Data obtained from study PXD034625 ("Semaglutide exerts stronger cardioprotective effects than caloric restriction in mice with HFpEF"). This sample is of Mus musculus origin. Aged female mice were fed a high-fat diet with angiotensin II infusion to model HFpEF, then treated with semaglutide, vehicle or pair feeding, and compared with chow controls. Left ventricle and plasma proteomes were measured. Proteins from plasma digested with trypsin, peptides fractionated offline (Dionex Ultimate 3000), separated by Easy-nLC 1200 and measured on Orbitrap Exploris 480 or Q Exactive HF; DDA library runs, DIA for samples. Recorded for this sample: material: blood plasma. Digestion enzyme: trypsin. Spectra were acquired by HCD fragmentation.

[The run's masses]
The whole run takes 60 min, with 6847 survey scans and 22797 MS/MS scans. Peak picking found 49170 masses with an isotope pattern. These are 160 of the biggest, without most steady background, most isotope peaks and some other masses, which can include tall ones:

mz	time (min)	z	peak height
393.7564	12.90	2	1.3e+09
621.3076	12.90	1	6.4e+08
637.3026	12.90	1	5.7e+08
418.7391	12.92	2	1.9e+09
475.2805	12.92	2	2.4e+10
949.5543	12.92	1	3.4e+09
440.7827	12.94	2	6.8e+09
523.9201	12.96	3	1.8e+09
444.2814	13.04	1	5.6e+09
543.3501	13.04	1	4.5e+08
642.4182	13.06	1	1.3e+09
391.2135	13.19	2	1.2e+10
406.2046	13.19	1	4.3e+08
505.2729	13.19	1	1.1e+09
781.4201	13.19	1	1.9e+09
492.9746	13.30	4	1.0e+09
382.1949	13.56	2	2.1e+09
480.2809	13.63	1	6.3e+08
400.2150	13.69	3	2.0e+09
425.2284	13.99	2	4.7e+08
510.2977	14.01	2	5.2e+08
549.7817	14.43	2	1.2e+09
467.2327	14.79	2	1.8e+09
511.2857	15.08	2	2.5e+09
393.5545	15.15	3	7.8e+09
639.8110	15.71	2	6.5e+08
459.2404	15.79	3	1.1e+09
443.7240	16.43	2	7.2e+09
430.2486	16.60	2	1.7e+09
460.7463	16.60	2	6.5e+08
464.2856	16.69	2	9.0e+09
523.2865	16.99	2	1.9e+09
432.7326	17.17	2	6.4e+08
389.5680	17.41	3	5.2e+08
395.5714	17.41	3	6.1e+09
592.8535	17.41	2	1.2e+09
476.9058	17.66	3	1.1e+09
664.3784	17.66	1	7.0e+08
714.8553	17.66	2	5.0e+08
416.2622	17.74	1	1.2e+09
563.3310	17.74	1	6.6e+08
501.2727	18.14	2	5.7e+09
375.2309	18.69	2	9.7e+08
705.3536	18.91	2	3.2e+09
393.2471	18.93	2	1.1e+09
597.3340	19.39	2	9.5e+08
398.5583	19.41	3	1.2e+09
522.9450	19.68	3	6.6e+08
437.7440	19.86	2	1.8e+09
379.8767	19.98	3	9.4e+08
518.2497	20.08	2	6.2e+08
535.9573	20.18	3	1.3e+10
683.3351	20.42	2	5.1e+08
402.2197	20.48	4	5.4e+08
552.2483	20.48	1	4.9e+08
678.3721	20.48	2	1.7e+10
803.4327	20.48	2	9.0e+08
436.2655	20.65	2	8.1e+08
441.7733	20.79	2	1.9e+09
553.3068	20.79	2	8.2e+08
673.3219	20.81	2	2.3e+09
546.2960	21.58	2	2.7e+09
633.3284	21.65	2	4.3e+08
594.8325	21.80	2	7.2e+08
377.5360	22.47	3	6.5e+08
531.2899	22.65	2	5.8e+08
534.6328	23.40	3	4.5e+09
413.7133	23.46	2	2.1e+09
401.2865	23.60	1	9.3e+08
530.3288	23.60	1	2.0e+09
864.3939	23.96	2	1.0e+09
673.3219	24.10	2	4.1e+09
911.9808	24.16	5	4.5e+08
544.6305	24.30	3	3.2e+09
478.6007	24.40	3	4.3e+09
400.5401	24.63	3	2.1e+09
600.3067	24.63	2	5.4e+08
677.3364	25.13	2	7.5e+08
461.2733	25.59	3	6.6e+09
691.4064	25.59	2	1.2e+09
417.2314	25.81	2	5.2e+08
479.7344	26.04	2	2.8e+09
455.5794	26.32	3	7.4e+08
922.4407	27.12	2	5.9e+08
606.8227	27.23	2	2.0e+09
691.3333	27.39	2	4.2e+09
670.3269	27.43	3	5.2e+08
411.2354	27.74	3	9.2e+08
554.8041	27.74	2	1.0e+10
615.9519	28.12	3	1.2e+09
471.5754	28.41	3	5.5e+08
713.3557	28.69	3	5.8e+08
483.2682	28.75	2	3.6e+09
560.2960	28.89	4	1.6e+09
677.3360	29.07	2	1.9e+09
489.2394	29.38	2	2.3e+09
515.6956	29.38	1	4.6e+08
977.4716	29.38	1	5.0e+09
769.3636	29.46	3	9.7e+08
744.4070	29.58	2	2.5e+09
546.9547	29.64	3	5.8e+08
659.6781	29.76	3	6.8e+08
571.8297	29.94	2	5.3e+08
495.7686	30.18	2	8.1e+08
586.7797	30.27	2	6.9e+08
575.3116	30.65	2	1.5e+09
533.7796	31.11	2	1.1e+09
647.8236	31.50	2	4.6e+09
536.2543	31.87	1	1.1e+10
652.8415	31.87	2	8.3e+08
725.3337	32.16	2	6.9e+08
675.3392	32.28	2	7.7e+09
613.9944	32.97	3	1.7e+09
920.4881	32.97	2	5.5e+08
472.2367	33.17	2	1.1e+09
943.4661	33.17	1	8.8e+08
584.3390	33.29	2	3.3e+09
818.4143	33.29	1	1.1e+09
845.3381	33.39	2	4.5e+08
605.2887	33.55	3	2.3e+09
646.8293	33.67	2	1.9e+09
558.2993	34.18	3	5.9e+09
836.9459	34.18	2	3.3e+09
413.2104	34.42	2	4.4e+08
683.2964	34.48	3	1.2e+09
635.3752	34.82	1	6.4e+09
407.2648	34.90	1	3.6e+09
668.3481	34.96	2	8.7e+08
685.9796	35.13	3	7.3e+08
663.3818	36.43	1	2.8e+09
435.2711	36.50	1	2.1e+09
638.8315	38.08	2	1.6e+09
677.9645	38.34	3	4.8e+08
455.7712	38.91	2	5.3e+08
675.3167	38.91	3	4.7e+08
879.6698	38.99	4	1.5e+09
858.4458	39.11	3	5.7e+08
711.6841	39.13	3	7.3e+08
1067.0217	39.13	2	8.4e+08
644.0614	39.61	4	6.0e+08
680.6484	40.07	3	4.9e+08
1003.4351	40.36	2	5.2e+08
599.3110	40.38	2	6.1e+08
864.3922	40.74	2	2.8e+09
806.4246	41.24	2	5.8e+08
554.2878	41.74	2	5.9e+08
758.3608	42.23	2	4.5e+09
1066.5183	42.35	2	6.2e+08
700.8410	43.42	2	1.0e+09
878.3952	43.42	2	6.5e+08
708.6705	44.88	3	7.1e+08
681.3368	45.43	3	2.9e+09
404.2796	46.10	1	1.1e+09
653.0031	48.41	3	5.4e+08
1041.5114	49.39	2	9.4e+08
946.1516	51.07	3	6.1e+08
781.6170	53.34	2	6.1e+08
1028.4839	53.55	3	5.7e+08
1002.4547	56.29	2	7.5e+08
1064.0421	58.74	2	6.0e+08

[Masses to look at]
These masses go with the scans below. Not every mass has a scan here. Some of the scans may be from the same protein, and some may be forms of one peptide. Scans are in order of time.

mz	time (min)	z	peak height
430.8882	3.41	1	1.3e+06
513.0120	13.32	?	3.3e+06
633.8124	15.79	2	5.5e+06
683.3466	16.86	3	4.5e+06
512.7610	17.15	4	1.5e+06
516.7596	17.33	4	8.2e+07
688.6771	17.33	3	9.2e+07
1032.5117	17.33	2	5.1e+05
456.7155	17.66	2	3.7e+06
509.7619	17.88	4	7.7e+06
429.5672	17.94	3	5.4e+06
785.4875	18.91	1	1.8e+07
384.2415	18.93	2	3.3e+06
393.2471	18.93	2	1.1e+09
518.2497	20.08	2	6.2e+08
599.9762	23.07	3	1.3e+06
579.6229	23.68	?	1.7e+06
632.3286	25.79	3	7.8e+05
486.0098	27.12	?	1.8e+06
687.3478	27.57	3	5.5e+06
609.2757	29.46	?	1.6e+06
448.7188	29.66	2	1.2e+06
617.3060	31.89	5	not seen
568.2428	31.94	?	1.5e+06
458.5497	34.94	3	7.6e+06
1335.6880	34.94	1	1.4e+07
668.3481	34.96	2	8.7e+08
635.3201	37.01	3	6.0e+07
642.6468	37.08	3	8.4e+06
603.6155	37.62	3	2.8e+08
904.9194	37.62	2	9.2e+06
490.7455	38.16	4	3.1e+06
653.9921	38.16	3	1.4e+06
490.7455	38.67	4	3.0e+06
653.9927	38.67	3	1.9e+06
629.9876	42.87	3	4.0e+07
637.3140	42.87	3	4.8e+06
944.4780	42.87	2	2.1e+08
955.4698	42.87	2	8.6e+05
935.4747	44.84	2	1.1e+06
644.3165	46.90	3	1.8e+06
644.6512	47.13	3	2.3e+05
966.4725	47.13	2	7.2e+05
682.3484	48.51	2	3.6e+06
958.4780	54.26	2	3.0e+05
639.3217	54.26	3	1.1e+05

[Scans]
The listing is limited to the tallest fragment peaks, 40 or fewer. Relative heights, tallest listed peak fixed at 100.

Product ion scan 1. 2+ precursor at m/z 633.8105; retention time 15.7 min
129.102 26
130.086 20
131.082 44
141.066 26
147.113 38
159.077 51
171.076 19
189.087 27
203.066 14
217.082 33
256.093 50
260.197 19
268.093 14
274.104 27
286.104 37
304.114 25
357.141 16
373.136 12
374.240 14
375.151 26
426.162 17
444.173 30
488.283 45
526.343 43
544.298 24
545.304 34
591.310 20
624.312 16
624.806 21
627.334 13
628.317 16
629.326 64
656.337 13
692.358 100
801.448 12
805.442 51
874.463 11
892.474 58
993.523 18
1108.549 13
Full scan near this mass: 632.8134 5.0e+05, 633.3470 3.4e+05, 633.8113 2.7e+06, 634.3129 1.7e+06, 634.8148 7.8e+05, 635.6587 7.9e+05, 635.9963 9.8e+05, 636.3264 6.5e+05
Assignments: 129.102 = y1-H2O; 130.086 = y1-NH3; 131.082 = a2; 141.066 = b2-H2O; 147.113 = y1; 159.077 = b2; 171.076 = int(TS-H2O); 189.087 = int(TS); 217.082 = int(TD); 256.093 = b3-H2O; 274.104 = b3; 286.104 = int(DTS-H2O); 304.114 = int(DTS); 357.141 = b4-H2O; 375.151 = b4; 444.173 = b5-H2O; 624.806 = p-H2O²⁺; 805.442 = y7; 874.463 = y8-H2O; 892.474 = y8; 993.523 = y9; 1108.549 = y10
Suggested sequence: GTDTSNKSEISK 90%
Source protein: C-Jun-amino-terminal kinase-interacting protein 4 (Spag9, Q58A65)

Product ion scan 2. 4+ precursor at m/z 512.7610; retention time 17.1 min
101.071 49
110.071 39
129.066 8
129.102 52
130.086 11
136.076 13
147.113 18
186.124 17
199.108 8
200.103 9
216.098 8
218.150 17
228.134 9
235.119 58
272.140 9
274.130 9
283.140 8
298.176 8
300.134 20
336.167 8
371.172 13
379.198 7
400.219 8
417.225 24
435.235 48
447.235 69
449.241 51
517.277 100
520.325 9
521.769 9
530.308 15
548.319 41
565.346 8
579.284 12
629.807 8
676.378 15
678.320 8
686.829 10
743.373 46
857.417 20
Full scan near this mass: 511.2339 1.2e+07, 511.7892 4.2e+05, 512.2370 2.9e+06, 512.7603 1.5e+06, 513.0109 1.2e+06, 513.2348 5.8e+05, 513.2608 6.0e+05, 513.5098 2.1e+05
Assignments: 101.071 = imm Q; 110.071 = imm H; 129.102 = y1-H2O; 130.086 = y1-NH3; 147.113 = y1; 186.124 = int(GK); 199.108 = int(PT); 216.098 = int(NT); 218.150 = y2; 235.119 = b2; 272.140 = int(PW[+15.9949]-CO); 298.176 = int(PTV); 300.134 = int(PW[+15.9949]); 336.167 = b3; 371.172 = int(PW[+15.9949]A); 417.225 = b4-H2O; 435.235 = b4; 517.277 = y4; 520.325 = a5; 521.769 = y9²⁺; 530.308 = b5-H2O; 548.319 = b5; 579.284 = y10²⁺; 629.807 = y11²⁺; 676.378 = b6; 678.320 = y12-NH3²⁺; 686.829 = y12²⁺; 743.373 = y6; 857.417 = y7
Suggested sequence: HPTVLQNTDGKNPEPW[+15.9949]AK 55%; HPTVLQNTDGKNPEP[+15.9949]WAK 15%
Localization is not certain.
Source protein: Inhibitor of carbonic anhydrase (Inhca, Q9DBD0), if the peptide is right

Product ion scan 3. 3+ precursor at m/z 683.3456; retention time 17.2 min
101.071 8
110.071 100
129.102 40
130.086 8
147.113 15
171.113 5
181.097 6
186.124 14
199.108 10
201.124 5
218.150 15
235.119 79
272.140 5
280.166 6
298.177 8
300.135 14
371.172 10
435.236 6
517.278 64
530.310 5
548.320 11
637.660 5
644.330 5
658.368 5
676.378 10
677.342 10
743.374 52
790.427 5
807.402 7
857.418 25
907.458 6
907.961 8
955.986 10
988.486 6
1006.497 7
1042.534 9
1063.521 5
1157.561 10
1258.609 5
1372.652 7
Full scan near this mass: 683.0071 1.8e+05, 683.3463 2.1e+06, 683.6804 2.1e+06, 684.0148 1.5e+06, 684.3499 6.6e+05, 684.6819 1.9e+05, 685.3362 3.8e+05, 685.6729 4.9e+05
Assignments: 101.071 = imm Q; 110.071 = imm H; 129.102 = y1-H2O; 130.086 = y1-NH3; 147.113 = y1; 171.113 = int(PT-CO); 181.097 = int(PT-H2O); 186.124 = int(GK); 199.108 = int(PT); 201.124 = y2-NH3; 218.150 = y2; 235.119 = b2; 272.140 = int(PW[+15.9949]-CO); 280.166 = int(PTV-H2O); 298.177 = int(PTV); 300.135 = int(PW[+15.9949]); 371.172 = int(PW[+15.9949]A); 435.236 = b4; 517.278 = y4; 530.310 = b5-H2O; 548.320 = b5; 637.660 = y17³⁺; 644.330 = b12-H2O²⁺; 658.368 = b6-H2O; 676.378 = b6; 677.342 = p-H2O³⁺; 743.374 = y6; 790.427 = b7; 807.402 = y14²⁺; 857.418 = y7; 907.458 = y16²⁺; 907.961 = y16²⁺ M+1; 955.986 = y17²⁺; 988.486 = b9-H2O; 1006.497 = b9; 1042.534 = y9; 1063.521 = b10; 1157.561 = y10; 1258.609 = y11; 1372.652 = y12
Suggested sequence: HPTVLQNTDGKNPEPW[+15.9949]AK 55%; HPTVLQNTDGKNPEP[+15.9949]WAK 15%
Localization is not certain.
Source protein: Inhibitor of carbonic anhydrase (Inhca, Q9DBD0), if the peptide is right

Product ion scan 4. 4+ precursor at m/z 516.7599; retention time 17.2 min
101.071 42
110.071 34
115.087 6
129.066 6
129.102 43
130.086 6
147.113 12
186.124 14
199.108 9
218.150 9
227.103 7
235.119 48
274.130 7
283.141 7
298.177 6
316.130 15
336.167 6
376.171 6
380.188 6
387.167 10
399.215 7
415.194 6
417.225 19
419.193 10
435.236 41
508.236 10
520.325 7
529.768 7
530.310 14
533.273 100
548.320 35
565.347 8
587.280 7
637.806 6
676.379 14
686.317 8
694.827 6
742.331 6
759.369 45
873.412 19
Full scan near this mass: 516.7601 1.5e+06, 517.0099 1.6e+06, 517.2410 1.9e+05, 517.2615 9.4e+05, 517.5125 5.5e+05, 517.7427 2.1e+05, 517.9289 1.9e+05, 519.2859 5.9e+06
Assignments: 101.071 = imm Q; 110.071 = imm H; 129.102 = y1-H2O; 130.086 = y1-NH3; 147.113 = y1; 186.124 = int(GK); 199.108 = int(PT); 218.150 = y2; 227.103 = int(PE); 235.119 = b2; 298.177 = int(PTV); 316.130 = int(PW[+31.9898]); 336.167 = b3; 380.188 = y6²⁺; 387.167 = int(PW[+31.9898]A); 415.194 = int(DGKN); 417.225 = b4-H2O; 419.193 = y3-NH3; 435.236 = b4; 520.325 = a5; 529.768 = y9²⁺; 530.310 = b5-H2O; 533.273 = y4; 548.320 = b5; 587.280 = y10²⁺; 637.806 = y11²⁺; 676.379 = b6; 686.317 = y12-NH3²⁺; 694.827 = y12²⁺; 759.369 = y6; 873.412 = y7
Suggested sequence: HPTVLQNTDGKNPEPW[+31.9898]AK 90%
Source protein: Inhibitor of carbonic anhydrase (Inhca, Q9DBD0)

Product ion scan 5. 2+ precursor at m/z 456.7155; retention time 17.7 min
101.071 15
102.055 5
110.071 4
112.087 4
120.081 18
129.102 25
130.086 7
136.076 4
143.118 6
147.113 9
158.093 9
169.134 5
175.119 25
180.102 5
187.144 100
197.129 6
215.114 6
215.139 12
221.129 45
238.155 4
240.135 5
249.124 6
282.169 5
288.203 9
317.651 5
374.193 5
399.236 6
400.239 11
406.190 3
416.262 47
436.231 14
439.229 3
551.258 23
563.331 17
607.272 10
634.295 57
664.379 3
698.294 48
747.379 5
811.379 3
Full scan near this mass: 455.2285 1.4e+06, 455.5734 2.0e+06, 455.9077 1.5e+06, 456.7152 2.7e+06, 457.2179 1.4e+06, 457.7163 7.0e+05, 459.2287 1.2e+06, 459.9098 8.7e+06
Assignments: 112.087 = imm R-NH3; 120.081 = imm F; 158.093 = y1-NH3; 175.119 = y1; 187.144 = a2; 197.129 = b2-H2O; 215.139 = b2; 374.193 = y6-CH4SO²⁺; 406.190 = y6²⁺; 436.231 = y3; 551.258 = y4; 634.295 = y5-CH4SO; 698.294 = y5; 747.379 = y6-CH4SO; 811.379 = y6
Suggested sequence: TLM[+15.9949]DNFR 99%
Source protein: Inhibitor of carbonic anhydrase (Inhca, Q9DBD0)

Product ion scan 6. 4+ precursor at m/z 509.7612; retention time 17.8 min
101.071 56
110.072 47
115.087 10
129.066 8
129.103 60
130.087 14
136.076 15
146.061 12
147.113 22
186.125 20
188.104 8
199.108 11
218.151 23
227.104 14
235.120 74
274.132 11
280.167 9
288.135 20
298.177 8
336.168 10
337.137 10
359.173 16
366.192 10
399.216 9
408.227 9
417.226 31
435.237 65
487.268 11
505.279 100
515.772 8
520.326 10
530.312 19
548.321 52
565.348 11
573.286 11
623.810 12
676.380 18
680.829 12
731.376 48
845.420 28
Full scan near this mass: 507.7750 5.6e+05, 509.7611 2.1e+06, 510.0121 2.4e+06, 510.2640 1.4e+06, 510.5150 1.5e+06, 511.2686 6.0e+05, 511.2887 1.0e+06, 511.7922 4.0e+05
Compared with scan 4, this peptide measures about 27.99 Da lighter. Shared peaks include that scan's b2, b3, b4, b5, b6, y1 and y2. Shifted by that mass, divided by the ion's charge: that scan's y4 to 505.279, y6 to 731.376, y6²⁺ to 366.192, y7 to 845.420, y9²⁺ to 515.772.
Assignments: 101.071 = imm Q; 110.072 = imm H; 129.103 = y1-H2O; 130.087 = y1-NH3; 147.113 = y1; 186.125 = int(GK); 199.108 = int(PT); 218.151 = y2; 227.104 = int(PE); 235.120 = b2; 280.167 = int(PTV-H2O); 288.135 = int(PW[+3.9949]); 298.177 = int(PTV); 336.168 = b3; 359.173 = int(PW[+3.9949]A); 366.192 = y6²⁺; 408.227 = y3; 417.226 = b4-H2O; 435.237 = b4; 487.268 = y4-H2O; 505.279 = y4; 515.772 = y9²⁺; 520.326 = a5; 530.312 = b5-H2O; 548.321 = b5; 573.286 = y10²⁺; 623.810 = y11²⁺; 676.380 = b6; 680.829 = y12²⁺; 731.376 = y6; 845.420 = y7
Suggested sequence: HPTVLQNTDGKNPEPW[+3.9949]AK 90%
Source protein: Inhibitor of carbonic anhydrase (Inhca, Q9DBD0)

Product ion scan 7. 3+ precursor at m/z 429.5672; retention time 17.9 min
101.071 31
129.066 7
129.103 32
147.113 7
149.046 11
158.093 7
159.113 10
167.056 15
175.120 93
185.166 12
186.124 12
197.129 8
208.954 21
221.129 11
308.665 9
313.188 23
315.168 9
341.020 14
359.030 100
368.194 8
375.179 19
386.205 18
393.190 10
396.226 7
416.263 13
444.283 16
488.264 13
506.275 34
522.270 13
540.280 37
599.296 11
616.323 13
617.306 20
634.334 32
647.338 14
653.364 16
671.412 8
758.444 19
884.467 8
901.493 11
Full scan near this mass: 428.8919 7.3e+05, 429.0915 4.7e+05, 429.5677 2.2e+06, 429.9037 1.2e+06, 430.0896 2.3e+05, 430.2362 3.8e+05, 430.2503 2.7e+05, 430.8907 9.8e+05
Assignments: 101.071 = a2; 129.066 = b2; 158.093 = y1-NH3; 175.120 = y1; 186.124 = int(GK); 315.168 = int(GKE); 368.194 = b4-H2O; 375.179 = y2-H2O; 386.205 = b4; 393.190 = y2; 396.226 = int(PGLQ); 488.264 = y3-H2O; 506.275 = y3; 522.270 = b6-H2O; 540.280 = b6; 616.323 = y4-H2O; 617.306 = y4-NH3; 634.334 = y4; 653.364 = b7; 884.467 = y7-NH3; 901.493 = y7
Suggested sequence: AGKEPGLQIW[+31.9898]R 90%
Source protein: Gelsolin (Gsn, P13020)

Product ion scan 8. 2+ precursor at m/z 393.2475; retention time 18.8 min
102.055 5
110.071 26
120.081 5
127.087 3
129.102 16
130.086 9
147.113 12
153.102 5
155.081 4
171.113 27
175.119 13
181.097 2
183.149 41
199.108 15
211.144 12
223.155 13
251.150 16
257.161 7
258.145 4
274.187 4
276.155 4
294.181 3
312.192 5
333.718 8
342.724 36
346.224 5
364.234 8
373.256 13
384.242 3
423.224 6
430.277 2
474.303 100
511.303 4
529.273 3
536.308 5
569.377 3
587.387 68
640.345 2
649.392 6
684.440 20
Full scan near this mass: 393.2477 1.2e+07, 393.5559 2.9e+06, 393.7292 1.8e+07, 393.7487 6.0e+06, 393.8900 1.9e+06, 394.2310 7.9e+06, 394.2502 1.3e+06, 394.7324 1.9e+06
Assignments: 171.113 = a2; 175.119 = y1; 181.097 = b2-H2O; 183.149 = int(PI-CO); 199.108 = b2; 211.144 = int(PI); 257.161 = y2-NH3; 274.187 = y2; 294.181 = b3-H2O; 312.192 = b3; 333.718 = y6-H2O²⁺; 342.724 = y6²⁺; 373.256 = y3; 384.242 = p-H2O²⁺; 474.303 = y4; 569.377 = y5-H2O; 587.387 = y5; 684.440 = y6
Suggested sequence: TPITVVR 99%
Source protein: Gelsolin (Gsn, P13020)

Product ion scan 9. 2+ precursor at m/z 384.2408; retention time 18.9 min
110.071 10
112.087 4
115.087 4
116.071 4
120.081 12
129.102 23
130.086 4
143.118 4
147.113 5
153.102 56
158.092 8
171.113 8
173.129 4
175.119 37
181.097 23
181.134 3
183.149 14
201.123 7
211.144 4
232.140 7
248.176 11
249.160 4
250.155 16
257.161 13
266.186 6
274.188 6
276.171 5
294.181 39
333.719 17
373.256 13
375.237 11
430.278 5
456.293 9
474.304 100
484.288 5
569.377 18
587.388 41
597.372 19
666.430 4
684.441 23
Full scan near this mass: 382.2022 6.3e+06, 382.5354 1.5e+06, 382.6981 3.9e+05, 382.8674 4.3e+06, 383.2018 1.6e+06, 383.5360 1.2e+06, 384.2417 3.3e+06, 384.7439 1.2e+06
Compared with scan 8, this peptide measures about 18.01 Da lighter. Recurring here: scan 8's y1, y2, y3, y4, y5 and y6. Shifted by that mass: that scan's b2 to 181.097, b3 to 294.181.
Assignments: 112.087 = imm R-NH3; 153.102 = a2; 158.092 = y1-NH3; 173.129 = int(TV-CO); 175.119 = y1; 181.097 = b2; 183.149 = int(PI-CO); 201.123 = int(TV); 211.144 = int(PI); 257.161 = y2-NH3; 266.186 = a3; 274.188 = y2; 276.171 = b3-H2O; 294.181 = b3; 333.719 = y6-H2O²⁺; 373.256 = y3; 375.237 = p-H2O²⁺; 456.293 = y4-H2O; 474.304 = y4; 569.377 = y5-H2O; 587.388 = y5; 666.430 = y6-H2O; 684.441 = y6
Suggested sequence: T[-18.0106]PITVVR 85%
Source protein: Gelsolin (Gsn, P13020)

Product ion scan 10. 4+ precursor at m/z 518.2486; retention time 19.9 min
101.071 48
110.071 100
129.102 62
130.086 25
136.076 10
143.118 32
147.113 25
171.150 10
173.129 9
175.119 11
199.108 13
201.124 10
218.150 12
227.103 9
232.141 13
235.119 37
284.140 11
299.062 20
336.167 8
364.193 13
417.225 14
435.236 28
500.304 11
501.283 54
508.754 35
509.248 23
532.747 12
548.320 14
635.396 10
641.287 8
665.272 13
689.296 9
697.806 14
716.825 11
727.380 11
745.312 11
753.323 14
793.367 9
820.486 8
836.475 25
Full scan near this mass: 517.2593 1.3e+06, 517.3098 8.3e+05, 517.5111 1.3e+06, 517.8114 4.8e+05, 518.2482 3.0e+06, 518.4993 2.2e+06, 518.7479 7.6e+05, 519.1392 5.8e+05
Compared with scan 4, the neutral mass is about 5.95 Da heavier. Shared peaks include scan 4's b2, b3, b4, b5, y1 and y2. Moved by the same mass, divided by the ion's charge: scan 4's y12²⁺ to 697.806.
Assignments: 101.071 = imm Q; 110.071 = imm H; 129.102 = y1-H2O; 130.086 = y1-NH3; 147.113 = y1; 199.108 = int(PT); 201.124 = y2-NH3; 218.150 = y2; 227.103 = int(PE); 235.119 = b2; 284.140 = int(PW); 336.167 = b3; 364.193 = y6²⁺; 417.225 = b4-H2O; 435.236 = b4; 501.283 = y4; 548.320 = b5; 689.296 = y12-NH3²⁺; 697.806 = y12²⁺; 727.380 = y6; 753.323 = y13-NH3²⁺
Suggested sequence: HPTVLQNTDGKNPEPWAK + a calcium ion in place of two protons (+37.947 Da) (site open) 90%
Source protein: Inhibitor of carbonic anhydrase (Inhca, Q9DBD0)

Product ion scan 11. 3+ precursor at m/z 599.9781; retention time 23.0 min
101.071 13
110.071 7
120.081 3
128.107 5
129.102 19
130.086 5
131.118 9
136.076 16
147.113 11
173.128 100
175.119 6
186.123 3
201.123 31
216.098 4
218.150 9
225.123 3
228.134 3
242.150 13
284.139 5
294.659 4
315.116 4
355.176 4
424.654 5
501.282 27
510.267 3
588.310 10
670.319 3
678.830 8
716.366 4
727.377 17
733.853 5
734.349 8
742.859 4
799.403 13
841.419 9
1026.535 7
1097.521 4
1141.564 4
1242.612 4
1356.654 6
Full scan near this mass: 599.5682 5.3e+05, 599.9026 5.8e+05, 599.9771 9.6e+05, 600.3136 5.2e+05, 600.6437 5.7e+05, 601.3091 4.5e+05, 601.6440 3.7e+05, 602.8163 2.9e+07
Relative to scan 10, this peptide measures about 272.05 Da lighter. Shared peaks include that scan's y1, y2, y4 and y6.
Assignments: 101.071 = imm Q; 129.102 = y1-H2O; 130.086 = y1-NH3; 147.113 = y1; 173.128 = a2; 186.123 = int(GK); 201.123 = b2; 216.098 = int(NT); 218.150 = y2; 242.150 = int(LQ); 284.139 = int(PW); 355.176 = int(PWA); 501.282 = y4; 670.319 = y12-NH3²⁺; 678.830 = y12²⁺; 727.377 = y6; 733.853 = y13-H2O²⁺; 734.349 = y13-NH3²⁺; 742.859 = y13²⁺; 799.403 = y14²⁺; 841.419 = y7; 1026.535 = y9; 1141.564 = y10; 1242.612 = y11; 1356.654 = y12
Suggested sequence: TVLQNTDGKNPEPWAK 99%
Source protein: Inhibitor of carbonic anhydrase (Inhca, Q9DBD0)

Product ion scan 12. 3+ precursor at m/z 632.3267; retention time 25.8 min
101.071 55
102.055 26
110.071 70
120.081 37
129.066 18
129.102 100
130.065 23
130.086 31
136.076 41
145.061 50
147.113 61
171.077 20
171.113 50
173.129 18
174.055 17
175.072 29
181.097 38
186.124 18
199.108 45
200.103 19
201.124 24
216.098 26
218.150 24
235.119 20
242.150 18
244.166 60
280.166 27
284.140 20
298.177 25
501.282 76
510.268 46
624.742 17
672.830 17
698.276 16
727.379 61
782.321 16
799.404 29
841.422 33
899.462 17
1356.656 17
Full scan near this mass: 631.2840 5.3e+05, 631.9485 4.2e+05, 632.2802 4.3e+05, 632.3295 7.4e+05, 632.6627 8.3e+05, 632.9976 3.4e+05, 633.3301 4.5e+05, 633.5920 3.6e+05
Compared with scan 11, the neutral mass is about 97.05 Da heavier. The peaks in common include that scan's y1, y2, y4, y6, y7, y12 and y14²⁺. Moved by the same mass: scan 11's b2 to 298.177 (b3 here).
Assignments: 101.071 = imm Q; 102.055 = imm E; 129.102 = y1-H2O; 130.086 = y1-NH3; 147.113 = y1; 171.113 = a2; 181.097 = b2-H2O; 186.124 = int(GK); 199.108 = b2; 201.124 = y2-NH3; 216.098 = int(NT); 218.150 = y2; 242.150 = int(LQ); 280.166 = b3-H2O; 284.140 = int(PW); 298.177 = b3; 501.282 = y4; 727.379 = y6; 799.404 = y14²⁺; 841.422 = y7; 899.462 = y16²⁺; 1356.656 = y12
Suggested sequence: PTVLQNTDGKNPEPWAK 99%
Source protein: Inhibitor of carbonic anhydrase (Inhca, Q9DBD0)

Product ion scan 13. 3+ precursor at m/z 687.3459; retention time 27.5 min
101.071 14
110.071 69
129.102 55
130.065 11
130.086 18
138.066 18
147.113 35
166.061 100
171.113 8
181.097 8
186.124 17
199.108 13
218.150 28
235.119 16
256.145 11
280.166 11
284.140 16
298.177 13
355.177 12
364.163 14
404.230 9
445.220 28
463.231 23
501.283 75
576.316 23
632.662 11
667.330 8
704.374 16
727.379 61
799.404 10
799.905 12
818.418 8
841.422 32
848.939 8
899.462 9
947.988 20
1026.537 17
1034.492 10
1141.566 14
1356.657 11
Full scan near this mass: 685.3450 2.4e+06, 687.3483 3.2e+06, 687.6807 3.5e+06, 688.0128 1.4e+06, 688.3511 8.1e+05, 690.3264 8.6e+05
Compared with scan 10, this peptide measures about 9.95 Da lighter. The peaks in common include scan 10's y1, y2, y4 and y6.
Assignments: 101.071 = imm Q; 110.071 = imm H; 129.102 = y1-H2O; 130.086 = y1-NH3; 138.066 = a1; 147.113 = y1; 166.061 = b1; 171.113 = int(PT-CO); 181.097 = int(PT-H2O); 186.124 = int(GK); 199.108 = int(PT); 218.150 = y2; 235.119 = a2; 256.145 = int(PW-CO); 280.166 = int(PTV-H2O); 284.140 = int(PW); 298.177 = int(PTV); 355.177 = int(PWA); 364.163 = b3; 404.230 = y3; 445.220 = b4-H2O; 463.231 = b4; 501.283 = y4; 576.316 = b5; 667.330 = b12²⁺; 704.374 = b6; 727.379 = y6; 799.404 = y14²⁺; 799.905 = y14²⁺ M+1; 818.418 = b7; 841.422 = y7; 848.939 = y15²⁺; 899.462 = y16²⁺; 947.988 = y17²⁺; 1026.537 = y9; 1034.492 = b9; 1141.566 = y10; 1356.657 = y12
Suggested sequence: [+27.9949]-HPTVLQNTDGKNPEPWAK 90%
Source protein: Inhibitor of carbonic anhydrase (Inhca, Q9DBD0)

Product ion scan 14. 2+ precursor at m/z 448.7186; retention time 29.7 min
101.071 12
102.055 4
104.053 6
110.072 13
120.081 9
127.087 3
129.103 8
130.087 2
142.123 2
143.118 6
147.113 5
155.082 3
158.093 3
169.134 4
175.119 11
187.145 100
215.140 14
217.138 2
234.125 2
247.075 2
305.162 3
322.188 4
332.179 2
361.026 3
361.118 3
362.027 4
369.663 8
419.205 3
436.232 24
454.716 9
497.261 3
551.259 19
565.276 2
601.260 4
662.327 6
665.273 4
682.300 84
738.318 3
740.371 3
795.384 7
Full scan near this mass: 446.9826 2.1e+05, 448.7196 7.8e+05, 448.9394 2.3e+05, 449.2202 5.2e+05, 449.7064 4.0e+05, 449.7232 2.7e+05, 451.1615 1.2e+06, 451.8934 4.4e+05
Against scan 5, the neutral mass is about 15.99 Da lighter. The peaks in common include that scan's b2, y1, y3 and y4. Moved by the same mass: scan 5's y5 to 682.300, y6 to 795.384.
Assignments: 104.053 = imm M; 120.081 = imm F; 158.093 = y1-NH3; 175.119 = y1; 187.145 = a2; 215.140 = b2; 247.075 = int(MD); 305.162 = y2-NH3; 322.188 = y2; 361.118 = int(MDN); 419.205 = y3-NH3; 436.232 = y3; 551.259 = y4; 665.273 = y5-NH3; 682.300 = y5; 795.384 = y6
Suggested sequence: TLMDNFR 99%
Source protein: Inhibitor of carbonic anhydrase (Inhca, Q9DBD0)

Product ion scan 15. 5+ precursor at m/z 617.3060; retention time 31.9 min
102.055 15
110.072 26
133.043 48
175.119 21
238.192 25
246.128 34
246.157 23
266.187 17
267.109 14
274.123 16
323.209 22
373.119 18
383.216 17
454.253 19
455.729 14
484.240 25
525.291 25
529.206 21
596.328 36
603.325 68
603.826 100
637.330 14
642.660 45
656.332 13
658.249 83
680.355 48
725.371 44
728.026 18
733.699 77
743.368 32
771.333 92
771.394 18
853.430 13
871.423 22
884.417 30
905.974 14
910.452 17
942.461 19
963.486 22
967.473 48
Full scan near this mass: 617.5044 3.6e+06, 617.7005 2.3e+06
Assignments: 102.055 = imm E; 110.072 = imm H; 133.043 = imm C(cam); 175.119 = y1; 246.128 = int(LC[+57.0215]-CO); 246.157 = y2; 267.109 = b2; 274.123 = int(LC[+57.0215]); 529.206 = b4; 642.660 = y17³⁺; 656.332 = y5; 658.249 = b5; 680.355 = y18³⁺; 733.699 = y19³⁺; 743.368 = y6; 771.333 = b6; 771.394 = y20³⁺; 871.423 = y7; 884.417 = b7; 905.974 = y16²⁺; 942.461 = y8; 963.486 = y17²⁺
Suggested sequence: HEDFELLC[+57.0215]LDGTRKPVTEAQSC[+57.0215]HLAR 90%
Source protein: Inhibitor of carbonic anhydrase (Inhca, Q9DBD0)

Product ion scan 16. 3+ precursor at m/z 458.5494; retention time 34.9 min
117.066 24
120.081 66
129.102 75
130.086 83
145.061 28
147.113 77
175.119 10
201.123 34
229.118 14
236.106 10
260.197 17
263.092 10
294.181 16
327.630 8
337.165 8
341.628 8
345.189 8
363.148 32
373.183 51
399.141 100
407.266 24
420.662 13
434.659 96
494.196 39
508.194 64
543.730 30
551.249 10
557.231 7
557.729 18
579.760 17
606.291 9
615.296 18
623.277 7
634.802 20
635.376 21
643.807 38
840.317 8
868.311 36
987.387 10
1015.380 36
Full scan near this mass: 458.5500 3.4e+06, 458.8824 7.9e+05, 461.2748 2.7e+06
Assignments: 117.066 = a2; 120.081 = imm F; 129.102 = y1-H2O; 130.086 = y1-NH3; 145.061 = b2; 147.113 = y1; 260.197 = y2; 606.291 = y11-H2O²⁺; 615.296 = y11²⁺; 634.802 = y12-H2O²⁺; 643.807 = y12²⁺; 840.317 = a9; 868.311 = b9; 987.387 = a10; 1015.380 = b10
Suggested sequence: SGALNSNDAFVLK + a calcium ion in place of two protons (+37.947 Da) (site open) 90%
Source protein: Gelsolin (Gsn, P13020)

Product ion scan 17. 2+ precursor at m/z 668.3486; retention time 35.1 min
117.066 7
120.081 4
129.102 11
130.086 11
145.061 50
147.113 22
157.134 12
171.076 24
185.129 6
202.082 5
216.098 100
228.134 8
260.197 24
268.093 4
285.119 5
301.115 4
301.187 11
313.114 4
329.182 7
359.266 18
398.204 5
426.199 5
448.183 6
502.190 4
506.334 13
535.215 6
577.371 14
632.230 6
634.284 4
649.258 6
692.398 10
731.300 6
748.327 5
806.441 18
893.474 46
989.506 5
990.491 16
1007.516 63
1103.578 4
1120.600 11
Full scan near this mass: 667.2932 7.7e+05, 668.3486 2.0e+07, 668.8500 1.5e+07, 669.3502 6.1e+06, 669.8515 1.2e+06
Against scan 16, this peptide measures about 37.94 Da lighter. Shared peaks include scan 16's b2, y1 and y2.
Assignments: 117.066 = a2; 120.081 = imm F; 129.102 = y1-H2O; 130.086 = y1-NH3; 145.061 = b2; 147.113 = y1; 157.134 = int(AL-CO); 185.129 = int(AL); 202.082 = int(NS); 216.098 = b3; 228.134 = int(LN); 260.197 = y2; 301.115 = int(NDA); 301.187 = a4; 329.182 = b4; 359.266 = y3; 426.199 = b5-NH3; 448.183 = int(NDAF); 506.334 = y4; 577.371 = y5; 692.398 = y6; 806.441 = y7; 893.474 = y8; 989.506 = y9-H2O; 990.491 = y9-NH3; 1007.516 = y9; 1103.578 = y10-NH3; 1120.600 = y10
Suggested sequence: SGALNSNDAFVLK 99%
Source protein: Gelsolin (Gsn, P13020)

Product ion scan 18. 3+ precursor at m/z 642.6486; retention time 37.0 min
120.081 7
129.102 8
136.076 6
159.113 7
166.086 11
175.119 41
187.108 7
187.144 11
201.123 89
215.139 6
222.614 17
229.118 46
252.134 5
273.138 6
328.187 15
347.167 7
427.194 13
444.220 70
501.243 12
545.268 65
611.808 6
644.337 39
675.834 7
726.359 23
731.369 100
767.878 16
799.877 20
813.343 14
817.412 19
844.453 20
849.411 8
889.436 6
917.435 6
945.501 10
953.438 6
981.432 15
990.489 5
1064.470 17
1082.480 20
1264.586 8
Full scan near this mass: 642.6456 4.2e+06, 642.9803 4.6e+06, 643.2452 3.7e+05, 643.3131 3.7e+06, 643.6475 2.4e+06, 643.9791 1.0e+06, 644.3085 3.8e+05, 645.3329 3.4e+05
Assignments: -
Suggested sequence: unidentified

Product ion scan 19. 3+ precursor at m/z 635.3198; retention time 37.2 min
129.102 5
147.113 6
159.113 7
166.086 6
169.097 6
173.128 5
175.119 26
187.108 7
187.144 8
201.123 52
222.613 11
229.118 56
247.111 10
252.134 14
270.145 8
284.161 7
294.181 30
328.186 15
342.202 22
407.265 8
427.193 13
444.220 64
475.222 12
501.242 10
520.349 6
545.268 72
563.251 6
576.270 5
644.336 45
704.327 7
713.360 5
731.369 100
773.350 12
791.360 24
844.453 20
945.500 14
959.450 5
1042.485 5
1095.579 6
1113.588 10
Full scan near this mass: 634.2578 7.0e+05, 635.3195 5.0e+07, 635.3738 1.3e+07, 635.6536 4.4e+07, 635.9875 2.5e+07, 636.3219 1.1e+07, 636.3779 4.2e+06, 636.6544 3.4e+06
Assignments: 159.113 = int(SV-CO); 169.097 = int(PA); 175.119 = y1; 187.108 = int(SV); 201.123 = a2; 222.613 = y4²⁺; 229.118 = b2; 247.111 = int(VM[+15.9949]); 252.134 = int(PAT-H2O); 270.145 = int(PAT); 328.186 = b3; 427.193 = y4-NH3; 444.220 = y4; 475.222 = b4; 545.268 = y5; 576.270 = b5; 644.336 = y6; 704.327 = b6; 713.360 = y7-H2O; 731.369 = y7; 773.350 = b7-H2O; 791.360 = b7; 844.453 = y8; 945.500 = y9; 959.450 = b9; 1042.485 = b10-H2O; 1095.579 = y11-H2O; 1113.588 = y11
Suggested sequence: DIVM[+15.9949]TQSPATLSVTPGDR 99%
Source protein: B2 12-1 anti-human butyrylcholinesterase (BChE) light chain variable region (A0A0M4KPD8)

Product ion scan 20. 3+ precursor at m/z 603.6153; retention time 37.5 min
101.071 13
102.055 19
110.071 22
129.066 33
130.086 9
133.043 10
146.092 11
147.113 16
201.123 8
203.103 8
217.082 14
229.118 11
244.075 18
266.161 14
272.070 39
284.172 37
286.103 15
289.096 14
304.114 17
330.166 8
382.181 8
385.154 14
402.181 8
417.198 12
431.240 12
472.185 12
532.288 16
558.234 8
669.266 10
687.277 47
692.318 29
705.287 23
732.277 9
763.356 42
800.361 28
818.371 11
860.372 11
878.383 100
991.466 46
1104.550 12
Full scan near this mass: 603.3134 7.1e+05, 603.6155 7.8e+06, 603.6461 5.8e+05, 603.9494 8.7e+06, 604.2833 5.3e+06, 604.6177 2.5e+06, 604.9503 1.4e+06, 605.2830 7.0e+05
Assignments: 101.071 = a1; 102.055 = imm E; 110.071 = imm H; 130.086 = y1-NH3; 133.043 = imm C(cam); 147.113 = y1; 201.123 = int(LS); 217.082 = int(SE); 229.118 = int(LD); 266.161 = y2-H2O; 272.070 = b2-NH3; 284.172 = y2; 286.103 = int(SSE-H2O); 289.096 = b2; 304.114 = int(SSE); 330.166 = int(SEL); 382.181 = y6²⁺; 385.154 = b3-NH3; 402.181 = b3; 417.198 = int(LSSE); 431.240 = y3; 472.185 = b4-NH3; 532.288 = y4; 558.234 = b5-H2O; 687.277 = b6-H2O; 692.318 = y5; 705.287 = b6; 763.356 = y6; 800.361 = b7-H2O; 818.371 = b7; 860.372 = y7-H2O; 878.383 = y7; 991.466 = y8; 1104.550 = y9
Suggested sequence: QC[+57.0215]LSSELLDAC[+57.0215]TFHK 99%
Source protein: Inhibitor of carbonic anhydrase (Inhca, Q9DBD0)

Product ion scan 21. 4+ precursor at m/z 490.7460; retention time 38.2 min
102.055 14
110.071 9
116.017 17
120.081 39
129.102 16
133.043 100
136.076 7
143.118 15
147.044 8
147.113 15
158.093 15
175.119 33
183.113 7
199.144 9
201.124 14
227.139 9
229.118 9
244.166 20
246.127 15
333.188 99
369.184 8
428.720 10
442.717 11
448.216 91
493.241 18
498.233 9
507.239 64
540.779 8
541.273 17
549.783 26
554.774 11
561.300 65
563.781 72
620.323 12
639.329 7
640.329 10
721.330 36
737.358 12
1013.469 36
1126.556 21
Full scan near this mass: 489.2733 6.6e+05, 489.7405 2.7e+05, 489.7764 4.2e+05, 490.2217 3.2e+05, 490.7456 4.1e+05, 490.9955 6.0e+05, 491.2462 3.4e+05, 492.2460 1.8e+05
Assignments: 102.055 = imm E; 110.071 = imm H; 120.081 = imm F; 133.043 = imm C(cam); 143.118 = a2; 158.093 = y1-NH3; 175.119 = y1; 201.124 = int(LD-CO); 229.118 = int(LD); 333.188 = y3; 369.184 = b6²⁺; 442.717 = b7²⁺; 448.216 = y4; 498.233 = b8-H2O²⁺; 507.239 = b8²⁺; 554.774 = b9-H2O²⁺; 561.300 = y5; 563.781 = b9²⁺; 620.323 = b10²⁺; 721.330 = y6; 737.358 = b6; 1013.469 = b8; 1126.556 = b9
Suggested sequence: GLKH[+57.0215]EDFELLC[+57.0215]LDGTR 25%; [+57.0215]-GLKHEDFELLC[+57.0215]LDGTR 25%; GLK[+57.0215]HEDFELLC[+57.0215]LDGTR 15%; GLKHE[+57.0215]DFELLC[+57.0215]LDGTR 5%
Localization is not certain.
Source protein: Inhibitor of carbonic anhydrase (Inhca, Q9DBD0), if the peptide is right

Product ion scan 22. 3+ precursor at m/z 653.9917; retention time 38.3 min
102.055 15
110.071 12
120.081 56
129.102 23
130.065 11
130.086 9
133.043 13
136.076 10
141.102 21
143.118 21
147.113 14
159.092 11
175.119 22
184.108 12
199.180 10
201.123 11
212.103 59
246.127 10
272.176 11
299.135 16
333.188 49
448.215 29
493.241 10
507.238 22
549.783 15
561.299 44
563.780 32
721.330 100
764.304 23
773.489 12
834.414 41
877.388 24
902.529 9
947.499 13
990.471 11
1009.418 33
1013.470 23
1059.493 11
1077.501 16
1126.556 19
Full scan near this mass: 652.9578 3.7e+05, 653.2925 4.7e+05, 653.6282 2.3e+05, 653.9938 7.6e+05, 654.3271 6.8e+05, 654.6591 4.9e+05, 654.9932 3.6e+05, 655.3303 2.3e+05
Assignments: 102.055 = imm E; 110.071 = imm H; 120.081 = imm F; 133.043 = imm C(cam); 141.102 = b3-H2O²⁺; 143.118 = a2; 175.119 = y1; 333.188 = y3; 448.215 = y4; 507.238 = b8²⁺; 561.299 = y5; 563.780 = b9²⁺; 721.330 = y6; 834.414 = y7; 947.499 = y8; 1013.470 = b8; 1126.556 = b9
Suggested sequence: GLKH[+57.0215]EDFELLC[+57.0215]LDGTR 15%; GLK[+57.0215]HEDFELLC[+57.0215]LDGTR 10%; [+57.0215]-GLKHEDFELLC[+57.0215]LDGTR 5%
Localization is not certain.
Source protein: Inhibitor of carbonic anhydrase (Inhca, Q9DBD0), if the peptide is right

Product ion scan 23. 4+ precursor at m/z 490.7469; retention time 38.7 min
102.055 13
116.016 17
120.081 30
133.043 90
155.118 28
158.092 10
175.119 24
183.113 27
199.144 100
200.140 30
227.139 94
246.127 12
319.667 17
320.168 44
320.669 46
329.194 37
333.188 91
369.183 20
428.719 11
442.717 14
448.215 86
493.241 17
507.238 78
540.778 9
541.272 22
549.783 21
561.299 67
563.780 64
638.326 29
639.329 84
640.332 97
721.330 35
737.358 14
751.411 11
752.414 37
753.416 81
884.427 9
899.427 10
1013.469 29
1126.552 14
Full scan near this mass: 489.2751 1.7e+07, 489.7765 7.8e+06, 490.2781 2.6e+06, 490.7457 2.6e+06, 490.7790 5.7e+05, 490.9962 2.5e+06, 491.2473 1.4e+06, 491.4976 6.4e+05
Assignments: 102.055 = imm E; 120.081 = imm F; 133.043 = imm C(cam); 158.092 = y1-NH3; 175.119 = y1; 333.188 = y3; 369.183 = b6²⁺; 442.717 = b7²⁺; 448.215 = y4; 507.238 = b8²⁺; 561.299 = y5; 563.780 = b9²⁺; 721.330 = y6; 737.358 = b6; 884.427 = b7; 1013.469 = b8; 1126.552 = b9
Suggested sequence: GLKH[+57.0215]EDFELLC[+57.0215]LDGTR 25%; [+57.0215]-GLKHEDFELLC[+57.0215]LDGTR 20%; GLK[+57.0215]HEDFELLC[+57.0215]LDGTR 15%; GLKHE[+57.0215]DFELLC[+57.0215]LDGTR 10%
Localization is not certain.
Source protein: Inhibitor of carbonic anhydrase (Inhca, Q9DBD0), if the peptide is right

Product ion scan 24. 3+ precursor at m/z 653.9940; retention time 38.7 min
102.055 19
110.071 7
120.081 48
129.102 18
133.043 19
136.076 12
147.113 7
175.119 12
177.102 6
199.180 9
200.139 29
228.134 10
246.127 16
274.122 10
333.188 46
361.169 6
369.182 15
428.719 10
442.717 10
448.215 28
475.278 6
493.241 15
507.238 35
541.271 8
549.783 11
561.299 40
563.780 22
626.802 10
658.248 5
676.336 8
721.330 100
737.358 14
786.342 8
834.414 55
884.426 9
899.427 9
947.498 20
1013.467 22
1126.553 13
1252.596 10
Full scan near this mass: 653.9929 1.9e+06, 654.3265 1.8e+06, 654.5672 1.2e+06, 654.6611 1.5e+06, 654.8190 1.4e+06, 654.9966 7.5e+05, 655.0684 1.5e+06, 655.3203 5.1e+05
Assignments: 102.055 = imm E; 110.071 = imm H; 120.081 = imm F; 133.043 = imm C(cam); 175.119 = y1; 200.139 = a2; 228.134 = b2; 246.127 = int(LC[+57.0215]-CO); 274.122 = int(LC[+57.0215]); 333.188 = y3; 361.169 = y6²⁺; 369.182 = b6²⁺; 442.717 = b7²⁺; 448.215 = y4; 475.278 = b4-H2O; 507.238 = b8²⁺; 561.299 = y5; 563.780 = b9²⁺; 721.330 = y6; 737.358 = b6; 834.414 = y7; 884.426 = b7; 947.498 = y8; 1013.467 = b8; 1126.553 = b9
Suggested sequence: [+57.0215]-GLKHEDFELLC[+57.0215]LDGTR 60%; GLKH[+57.0215]EDFELLC[+57.0215]LDGTR 5%
Localization is not certain.
Source protein: Inhibitor of carbonic anhydrase (Inhca, Q9DBD0), if the peptide is right

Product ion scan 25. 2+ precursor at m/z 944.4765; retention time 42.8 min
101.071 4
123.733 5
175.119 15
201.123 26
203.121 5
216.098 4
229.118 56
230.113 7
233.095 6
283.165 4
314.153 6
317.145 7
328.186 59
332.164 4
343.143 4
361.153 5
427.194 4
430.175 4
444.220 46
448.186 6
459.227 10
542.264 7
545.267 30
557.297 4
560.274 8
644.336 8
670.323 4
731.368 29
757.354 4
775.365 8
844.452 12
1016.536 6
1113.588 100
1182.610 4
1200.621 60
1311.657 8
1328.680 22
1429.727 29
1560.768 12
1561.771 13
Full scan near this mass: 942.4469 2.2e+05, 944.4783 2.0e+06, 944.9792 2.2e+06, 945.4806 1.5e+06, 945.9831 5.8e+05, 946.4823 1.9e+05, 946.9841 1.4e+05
Against scan 19, the neutral mass is about 16.00 Da lighter. Shared peaks include that scan's b3, y1, y4, y5, y6, y7, y8 and y11. Moved by the same mass: scan 19's b4 to 459.227, b5 to 560.274, b7 to 775.365.
Assignments: 101.071 = imm Q; 175.119 = y1; 201.123 = a2; 216.098 = int(QS); 229.118 = b2; 230.113 = int(TQ); 233.095 = int(MT); 314.153 = int(VMT-H2O); 317.145 = int(TQS); 328.186 = b3; 332.164 = int(VMT); 343.143 = int(MTQ-H2O); 361.153 = int(MTQ); 427.194 = y4-NH3; 444.220 = y4; 448.186 = int(MTQS); 459.227 = b4; 542.264 = b5-H2O; 545.267 = y5; 557.297 = y11²⁺; 560.274 = b5; 644.336 = y6; 670.323 = b6-H2O; 731.368 = y7; 757.354 = b7-H2O; 775.365 = b7; 844.452 = y8; 1016.536 = y10; 1113.588 = y11; 1182.610 = y12-H2O; 1200.621 = y12; 1311.657 = y13-NH3; 1328.680 = y13; 1429.727 = y14; 1560.768 = y15; 1561.771 = y15 M+1
Suggested sequence: DIVMTQSPATLSVTPGDR 99%
Source protein: B2 12-1 anti-human butyrylcholinesterase (BChE) light chain variable region (A0A0M4KPD8)

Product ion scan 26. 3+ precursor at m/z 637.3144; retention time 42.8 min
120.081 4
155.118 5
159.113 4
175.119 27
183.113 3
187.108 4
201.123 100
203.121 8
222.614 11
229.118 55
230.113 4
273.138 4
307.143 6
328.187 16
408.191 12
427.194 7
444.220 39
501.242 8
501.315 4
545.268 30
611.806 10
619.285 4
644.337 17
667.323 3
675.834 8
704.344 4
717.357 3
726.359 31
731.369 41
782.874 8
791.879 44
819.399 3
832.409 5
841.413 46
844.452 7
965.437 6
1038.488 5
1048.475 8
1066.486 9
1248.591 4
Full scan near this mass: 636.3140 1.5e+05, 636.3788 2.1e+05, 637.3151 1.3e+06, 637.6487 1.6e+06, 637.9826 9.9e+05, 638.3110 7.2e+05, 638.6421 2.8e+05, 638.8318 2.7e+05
Assignments: -
Suggested sequence: no peptide assigned

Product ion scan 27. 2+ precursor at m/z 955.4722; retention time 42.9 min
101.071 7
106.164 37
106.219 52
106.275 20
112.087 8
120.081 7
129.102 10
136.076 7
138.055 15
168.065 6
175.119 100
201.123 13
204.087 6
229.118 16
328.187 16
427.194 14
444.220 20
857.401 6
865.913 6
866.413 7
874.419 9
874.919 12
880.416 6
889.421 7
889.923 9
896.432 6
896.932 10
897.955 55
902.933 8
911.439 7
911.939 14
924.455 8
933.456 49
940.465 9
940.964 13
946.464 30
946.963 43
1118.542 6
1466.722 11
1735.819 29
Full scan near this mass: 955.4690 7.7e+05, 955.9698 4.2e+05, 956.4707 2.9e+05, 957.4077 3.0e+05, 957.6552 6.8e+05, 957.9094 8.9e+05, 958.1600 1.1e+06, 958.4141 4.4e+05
Assignments: -
Suggested sequence: unknown

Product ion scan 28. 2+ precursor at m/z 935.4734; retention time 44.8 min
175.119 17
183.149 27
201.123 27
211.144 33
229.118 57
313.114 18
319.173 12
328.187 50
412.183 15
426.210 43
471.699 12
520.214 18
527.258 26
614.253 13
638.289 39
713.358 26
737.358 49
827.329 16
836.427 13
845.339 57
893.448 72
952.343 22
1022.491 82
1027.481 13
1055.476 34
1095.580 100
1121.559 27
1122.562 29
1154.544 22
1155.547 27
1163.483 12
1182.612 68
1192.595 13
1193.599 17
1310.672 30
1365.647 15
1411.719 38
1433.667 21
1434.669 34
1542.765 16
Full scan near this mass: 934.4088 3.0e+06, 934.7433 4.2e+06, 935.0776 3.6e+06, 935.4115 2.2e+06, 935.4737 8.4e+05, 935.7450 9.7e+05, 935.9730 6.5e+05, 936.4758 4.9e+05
Against scan 25, the neutral mass is about 18.01 Da lighter. Shared peaks include that scan's b2, b3 and y1. Shifted by that mass: scan 25's y4 to 426.210, y5 to 527.258, y7 to 713.358, y11 to 1095.580, y12 to 1182.612.
Assignments: 175.119 = y1; 201.123 = a2; 229.118 = b2; 328.187 = b3; 426.210 = y4; 527.258 = y5; 713.358 = y7; 1027.481 = b10-NH3; 1095.580 = y11; 1182.612 = y12; 1310.672 = y13; 1411.719 = y14; 1542.765 = y15
Suggested sequence: DIVMTQSPATLSVTPGD[-18.0106]R 85%
Source protein: B2 12-1 anti-human butyrylcholinesterase (BChE) light chain variable region (A0A0M4KPD8)

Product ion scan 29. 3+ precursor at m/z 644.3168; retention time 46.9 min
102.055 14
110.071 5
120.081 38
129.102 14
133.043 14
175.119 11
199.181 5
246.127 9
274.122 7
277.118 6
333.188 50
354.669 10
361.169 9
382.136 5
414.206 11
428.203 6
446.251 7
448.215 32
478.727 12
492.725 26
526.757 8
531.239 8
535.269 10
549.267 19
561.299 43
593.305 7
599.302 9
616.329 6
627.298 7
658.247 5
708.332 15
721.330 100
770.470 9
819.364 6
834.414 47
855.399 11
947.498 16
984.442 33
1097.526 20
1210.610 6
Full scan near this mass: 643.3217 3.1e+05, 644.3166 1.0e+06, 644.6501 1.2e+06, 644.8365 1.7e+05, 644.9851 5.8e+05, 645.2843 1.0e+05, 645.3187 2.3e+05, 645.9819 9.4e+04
Assignments: 102.055 = imm E; 110.071 = imm H; 120.081 = imm F; 133.043 = imm C(cam); 175.119 = y1; 246.127 = int(LC[+57.0215]-CO); 274.122 = int(LC[+57.0215]); 277.118 = int(FE); 333.188 = y3; 354.669 = b6²⁺; 361.169 = y6²⁺; 382.136 = int(HED); 428.203 = b7²⁺; 446.251 = b4-H2O; 448.215 = y4; 492.725 = b8²⁺; 549.267 = b9²⁺; 561.299 = y5; 593.305 = b5; 708.332 = b6; 721.330 = y6; 834.414 = y7; 855.399 = b7; 947.498 = y8; 984.442 = b8; 1097.526 = b9; 1210.610 = b10
Suggested sequence: [+27.9949]-GLKHEDFELLC[+57.0215]LDGTR 60%; GLK[+27.9949]HEDFELLC[+57.0215]LDGTR 20%
Localization is not certain.
Source protein: Inhibitor of carbonic anhydrase (Inhca, Q9DBD0)

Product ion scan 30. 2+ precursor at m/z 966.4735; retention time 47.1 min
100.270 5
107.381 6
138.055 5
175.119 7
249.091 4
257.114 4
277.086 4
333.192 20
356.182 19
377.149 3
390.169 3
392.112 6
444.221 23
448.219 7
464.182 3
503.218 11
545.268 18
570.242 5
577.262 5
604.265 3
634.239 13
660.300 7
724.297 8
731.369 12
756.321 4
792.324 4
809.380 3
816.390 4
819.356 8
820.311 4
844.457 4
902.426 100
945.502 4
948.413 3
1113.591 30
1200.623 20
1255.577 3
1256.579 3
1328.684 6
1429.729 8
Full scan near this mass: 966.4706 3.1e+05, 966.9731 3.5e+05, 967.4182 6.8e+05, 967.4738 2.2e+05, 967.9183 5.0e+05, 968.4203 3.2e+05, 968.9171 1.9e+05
Relative to scan 19, this peptide measures about 27.99 Da heavier. The peaks in common include scan 19's y1, y4, y5, y7, y8, y9 and y11. Moved by the same mass: scan 19's b2 to 257.114, b3 to 356.182, b4 to 503.218, b5 to 604.265, b7 to 819.356.
Assignments: 175.119 = y1; 249.091 = int(M[+15.9949]T); 257.114 = b2; 356.182 = b3; 377.149 = int(M[+15.9949]TQ); 444.221 = y4; 464.182 = int(M[+15.9949]TQS); 503.218 = b4; 545.268 = y5; 604.265 = b5; 731.369 = y7; 819.356 = b7; 844.457 = y8; 945.502 = y9; 1113.591 = y11; 1200.623 = y12; 1328.684 = y13; 1429.729 = y14
Suggested sequence: [+27.9949]-DIVM[+15.9949]TQSPATLSVTPGDR 85%
Source protein: B2 12-1 anti-human butyrylcholinesterase (BChE) light chain variable region (A0A0M4KPD8)

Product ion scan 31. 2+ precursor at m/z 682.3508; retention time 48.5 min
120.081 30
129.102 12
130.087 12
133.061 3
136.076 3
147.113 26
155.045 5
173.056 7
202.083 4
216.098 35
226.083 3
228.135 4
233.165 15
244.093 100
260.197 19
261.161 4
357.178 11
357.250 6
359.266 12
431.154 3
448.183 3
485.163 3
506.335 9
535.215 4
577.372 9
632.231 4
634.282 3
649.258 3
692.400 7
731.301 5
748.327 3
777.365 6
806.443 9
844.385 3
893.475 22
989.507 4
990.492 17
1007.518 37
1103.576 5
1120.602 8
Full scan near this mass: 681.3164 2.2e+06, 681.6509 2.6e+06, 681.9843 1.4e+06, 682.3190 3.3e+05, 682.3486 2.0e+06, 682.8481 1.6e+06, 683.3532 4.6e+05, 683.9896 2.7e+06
Relative to scan 17, the neutral mass is about 28.00 Da heavier. Recurring here: that scan's y3, y4, y5, y6, y7, y8, y9 and y10. Shifted by that mass: that scan's b4 to 357.178.
Assignments: 120.081 = imm F; 129.102 = y1-H2O; 130.087 = y1-NH3; 147.113 = y1; 155.045 = b2-H2O; 173.056 = b2; 202.083 = int(NS); 216.098 = a3; 226.083 = b3-H2O; 228.135 = int(LN); 244.093 = b3; 260.197 = y2; 357.178 = b4; 359.266 = y3; 431.154 = int(NSND); 448.183 = int(NDAF); 506.335 = y4; 577.372 = y5; 692.400 = y6; 806.443 = y7; 893.475 = y8; 989.507 = y9-H2O; 990.492 = y9-NH3; 1007.518 = y9; 1103.576 = y10-NH3; 1120.602 = y10
Suggested sequence: [+27.9949]-SGALNSNDAFVLK 70%; S[+27.9949]GALNSNDAFVLK 15%
Localization is not certain.
Source protein: Gelsolin (Gsn, P13020)

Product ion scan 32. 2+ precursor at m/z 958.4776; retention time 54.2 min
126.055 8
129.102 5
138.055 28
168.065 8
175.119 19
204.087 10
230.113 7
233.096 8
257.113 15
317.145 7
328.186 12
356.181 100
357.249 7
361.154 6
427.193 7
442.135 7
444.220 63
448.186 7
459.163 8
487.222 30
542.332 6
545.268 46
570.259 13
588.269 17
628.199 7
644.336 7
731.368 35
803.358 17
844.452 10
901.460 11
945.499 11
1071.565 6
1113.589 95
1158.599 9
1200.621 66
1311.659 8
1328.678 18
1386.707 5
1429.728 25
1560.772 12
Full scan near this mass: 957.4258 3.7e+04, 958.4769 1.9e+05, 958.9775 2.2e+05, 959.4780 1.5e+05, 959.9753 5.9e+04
Compared with scan 30, the neutral mass is about 15.99 Da lighter. Shared peaks include that scan's y5, y7, y8, y9, y11, y12, y13 and y14. Moved by the same mass: that scan's b4 to 487.222, b5 to 588.269, b7 to 803.358.
Assignments: 175.119 = y1; 230.113 = int(TQ); 233.096 = int(MT); 257.113 = b2; 317.145 = int(TQS); 328.186 = a3; 356.181 = b3; 361.154 = int(MTQ); 427.193 = y4-NH3; 444.220 = y4; 448.186 = int(MTQS); 487.222 = b4; 545.268 = y5; 570.259 = b5-H2O; 588.269 = b5; 644.336 = y6; 731.368 = y7; 803.358 = b7; 844.452 = y8; 945.499 = y9; 1113.589 = y11; 1200.621 = y12; 1311.659 = y13-NH3; 1328.678 = y13; 1429.728 = y14; 1560.772 = y15
Suggested sequence: [+27.9949]-DIVMTQSPATLSVTPGDR 90%
Source protein: B2 12-1 anti-human butyrylcholinesterase (BChE) light chain variable region (A0A0M4KPD8)

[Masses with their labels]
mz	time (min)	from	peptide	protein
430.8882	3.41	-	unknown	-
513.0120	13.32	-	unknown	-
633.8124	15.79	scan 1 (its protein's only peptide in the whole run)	GTDTSNKSEISK	Spag9 (rests on one peptide)
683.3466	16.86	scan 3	HPTVLQNTDGKNPEPW[+15.9949]AK (uncertain)	Inhca, if the peptide is right
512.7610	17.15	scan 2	HPTVLQNTDGKNPEPW[+15.9949]AK (uncertain)	Inhca, if the peptide is right
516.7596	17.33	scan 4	HPTVLQNTDGKNPEPW[+31.9898]AK	Inhca
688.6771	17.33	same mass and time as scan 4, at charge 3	HPTVLQNTDGKNPEPW[+31.9898]AK	Inhca
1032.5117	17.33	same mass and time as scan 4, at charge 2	HPTVLQNTDGKNPEPW[+31.9898]AK	Inhca
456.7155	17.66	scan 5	TLM[+15.9949]DNFR	Inhca
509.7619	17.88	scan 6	HPTVLQNTDGKNPEPW[+3.9949]AK	Inhca
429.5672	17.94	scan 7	AGKEPGLQIW[+31.9898]R	Gsn
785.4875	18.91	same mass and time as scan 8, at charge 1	TPITVVR	Gsn
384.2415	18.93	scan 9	T[-18.0106]PITVVR	Gsn
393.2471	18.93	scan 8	TPITVVR	Gsn
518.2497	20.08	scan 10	HPTVLQNTDGKNPEPWAK plus a calcium ion in place of two protons (+37.947 Da), site not determined	Inhca
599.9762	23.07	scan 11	TVLQNTDGKNPEPWAK	Inhca
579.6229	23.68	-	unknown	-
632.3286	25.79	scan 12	PTVLQNTDGKNPEPWAK	Inhca
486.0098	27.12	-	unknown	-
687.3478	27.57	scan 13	[+27.9949]-HPTVLQNTDGKNPEPWAK	Inhca
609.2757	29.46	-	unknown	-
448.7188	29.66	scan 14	TLMDNFR	Inhca
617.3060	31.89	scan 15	HEDFELLC[+57.0215]LDGTRKPVTEAQSC[+57.0215]HLAR	Inhca
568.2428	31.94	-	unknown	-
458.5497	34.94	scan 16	SGALNSNDAFVLK plus a calcium ion in place of two protons (+37.947 Da), site not determined	Gsn
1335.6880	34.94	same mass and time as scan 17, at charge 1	SGALNSNDAFVLK	Gsn
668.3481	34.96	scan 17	SGALNSNDAFVLK	Gsn
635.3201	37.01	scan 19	DIVM[+15.9949]TQSPATLSVTPGDR	B2 12-1 anti-human butyrylcholinesterase (BChE) light chain variable region (A0A0M4KPD8)
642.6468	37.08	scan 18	unknown	-
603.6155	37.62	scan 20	QC[+57.0215]LSSELLDAC[+57.0215]TFHK	Inhca
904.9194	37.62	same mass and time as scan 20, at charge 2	QC[+57.0215]LSSELLDAC[+57.0215]TFHK	Inhca
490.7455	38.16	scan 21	GLKH[+57.0215]EDFELLC[+57.0215]LDGTR (only a guess)	Inhca, if the peptide is right
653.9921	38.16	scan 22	GLKH[+57.0215]EDFELLC[+57.0215]LDGTR (only a guess)	Inhca, if the peptide is right
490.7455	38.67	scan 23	GLKH[+57.0215]EDFELLC[+57.0215]LDGTR (only a guess)	Inhca, if the peptide is right
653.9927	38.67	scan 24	[+57.0215]-GLKHEDFELLC[+57.0215]LDGTR (uncertain)	Inhca, if the peptide is right
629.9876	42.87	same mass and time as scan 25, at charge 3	DIVMTQSPATLSVTPGDR	B2 12-1 anti-human butyrylcholinesterase (BChE) light chain variable region (A0A0M4KPD8)
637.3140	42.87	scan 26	unknown	-
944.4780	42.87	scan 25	DIVMTQSPATLSVTPGDR	B2 12-1 anti-human butyrylcholinesterase (BChE) light chain variable region (A0A0M4KPD8)
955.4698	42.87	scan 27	unknown	-
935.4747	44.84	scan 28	DIVMTQSPATLSVTPGD[-18.0106]R	B2 12-1 anti-human butyrylcholinesterase (BChE) light chain variable region (A0A0M4KPD8)
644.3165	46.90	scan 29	[+27.9949]-GLKHEDFELLC[+57.0215]LDGTR (site uncertain)	Inhca
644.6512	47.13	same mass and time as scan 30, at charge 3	[+27.9949]-DIVM[+15.9949]TQSPATLSVTPGDR	B2 12-1 anti-human butyrylcholinesterase (BChE) light chain variable region (A0A0M4KPD8)
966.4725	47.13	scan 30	[+27.9949]-DIVM[+15.9949]TQSPATLSVTPGDR	B2 12-1 anti-human butyrylcholinesterase (BChE) light chain variable region (A0A0M4KPD8)
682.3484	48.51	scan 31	[+27.9949]-SGALNSNDAFVLK (site uncertain)	Gsn
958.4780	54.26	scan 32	[+27.9949]-DIVMTQSPATLSVTPGDR	B2 12-1 anti-human butyrylcholinesterase (BChE) light chain variable region (A0A0M4KPD8)
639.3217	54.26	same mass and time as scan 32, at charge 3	[+27.9949]-DIVMTQSPATLSVTPGDR	B2 12-1 anti-human butyrylcholinesterase (BChE) light chain variable region (A0A0M4KPD8)

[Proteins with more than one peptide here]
- Scans 4, 5, 6, 10, 11, 12, 13, 14, 15, 20 and 29: 7 peptides of Inhibitor of carbonic anhydrase (Inhca, Q9DBD0). These scans cover residues 557-603 and 678-699 of its 700 residues. Scans 2, 3, 21, 22, 23 and 24 may belong here too.
- Scans 7, 8, 9, 16, 17 and 31: 3 peptides of Gelsolin (Gsn, P13020). These scans cover residues 60-70, 583-595 and 740-746 of its 780 residues.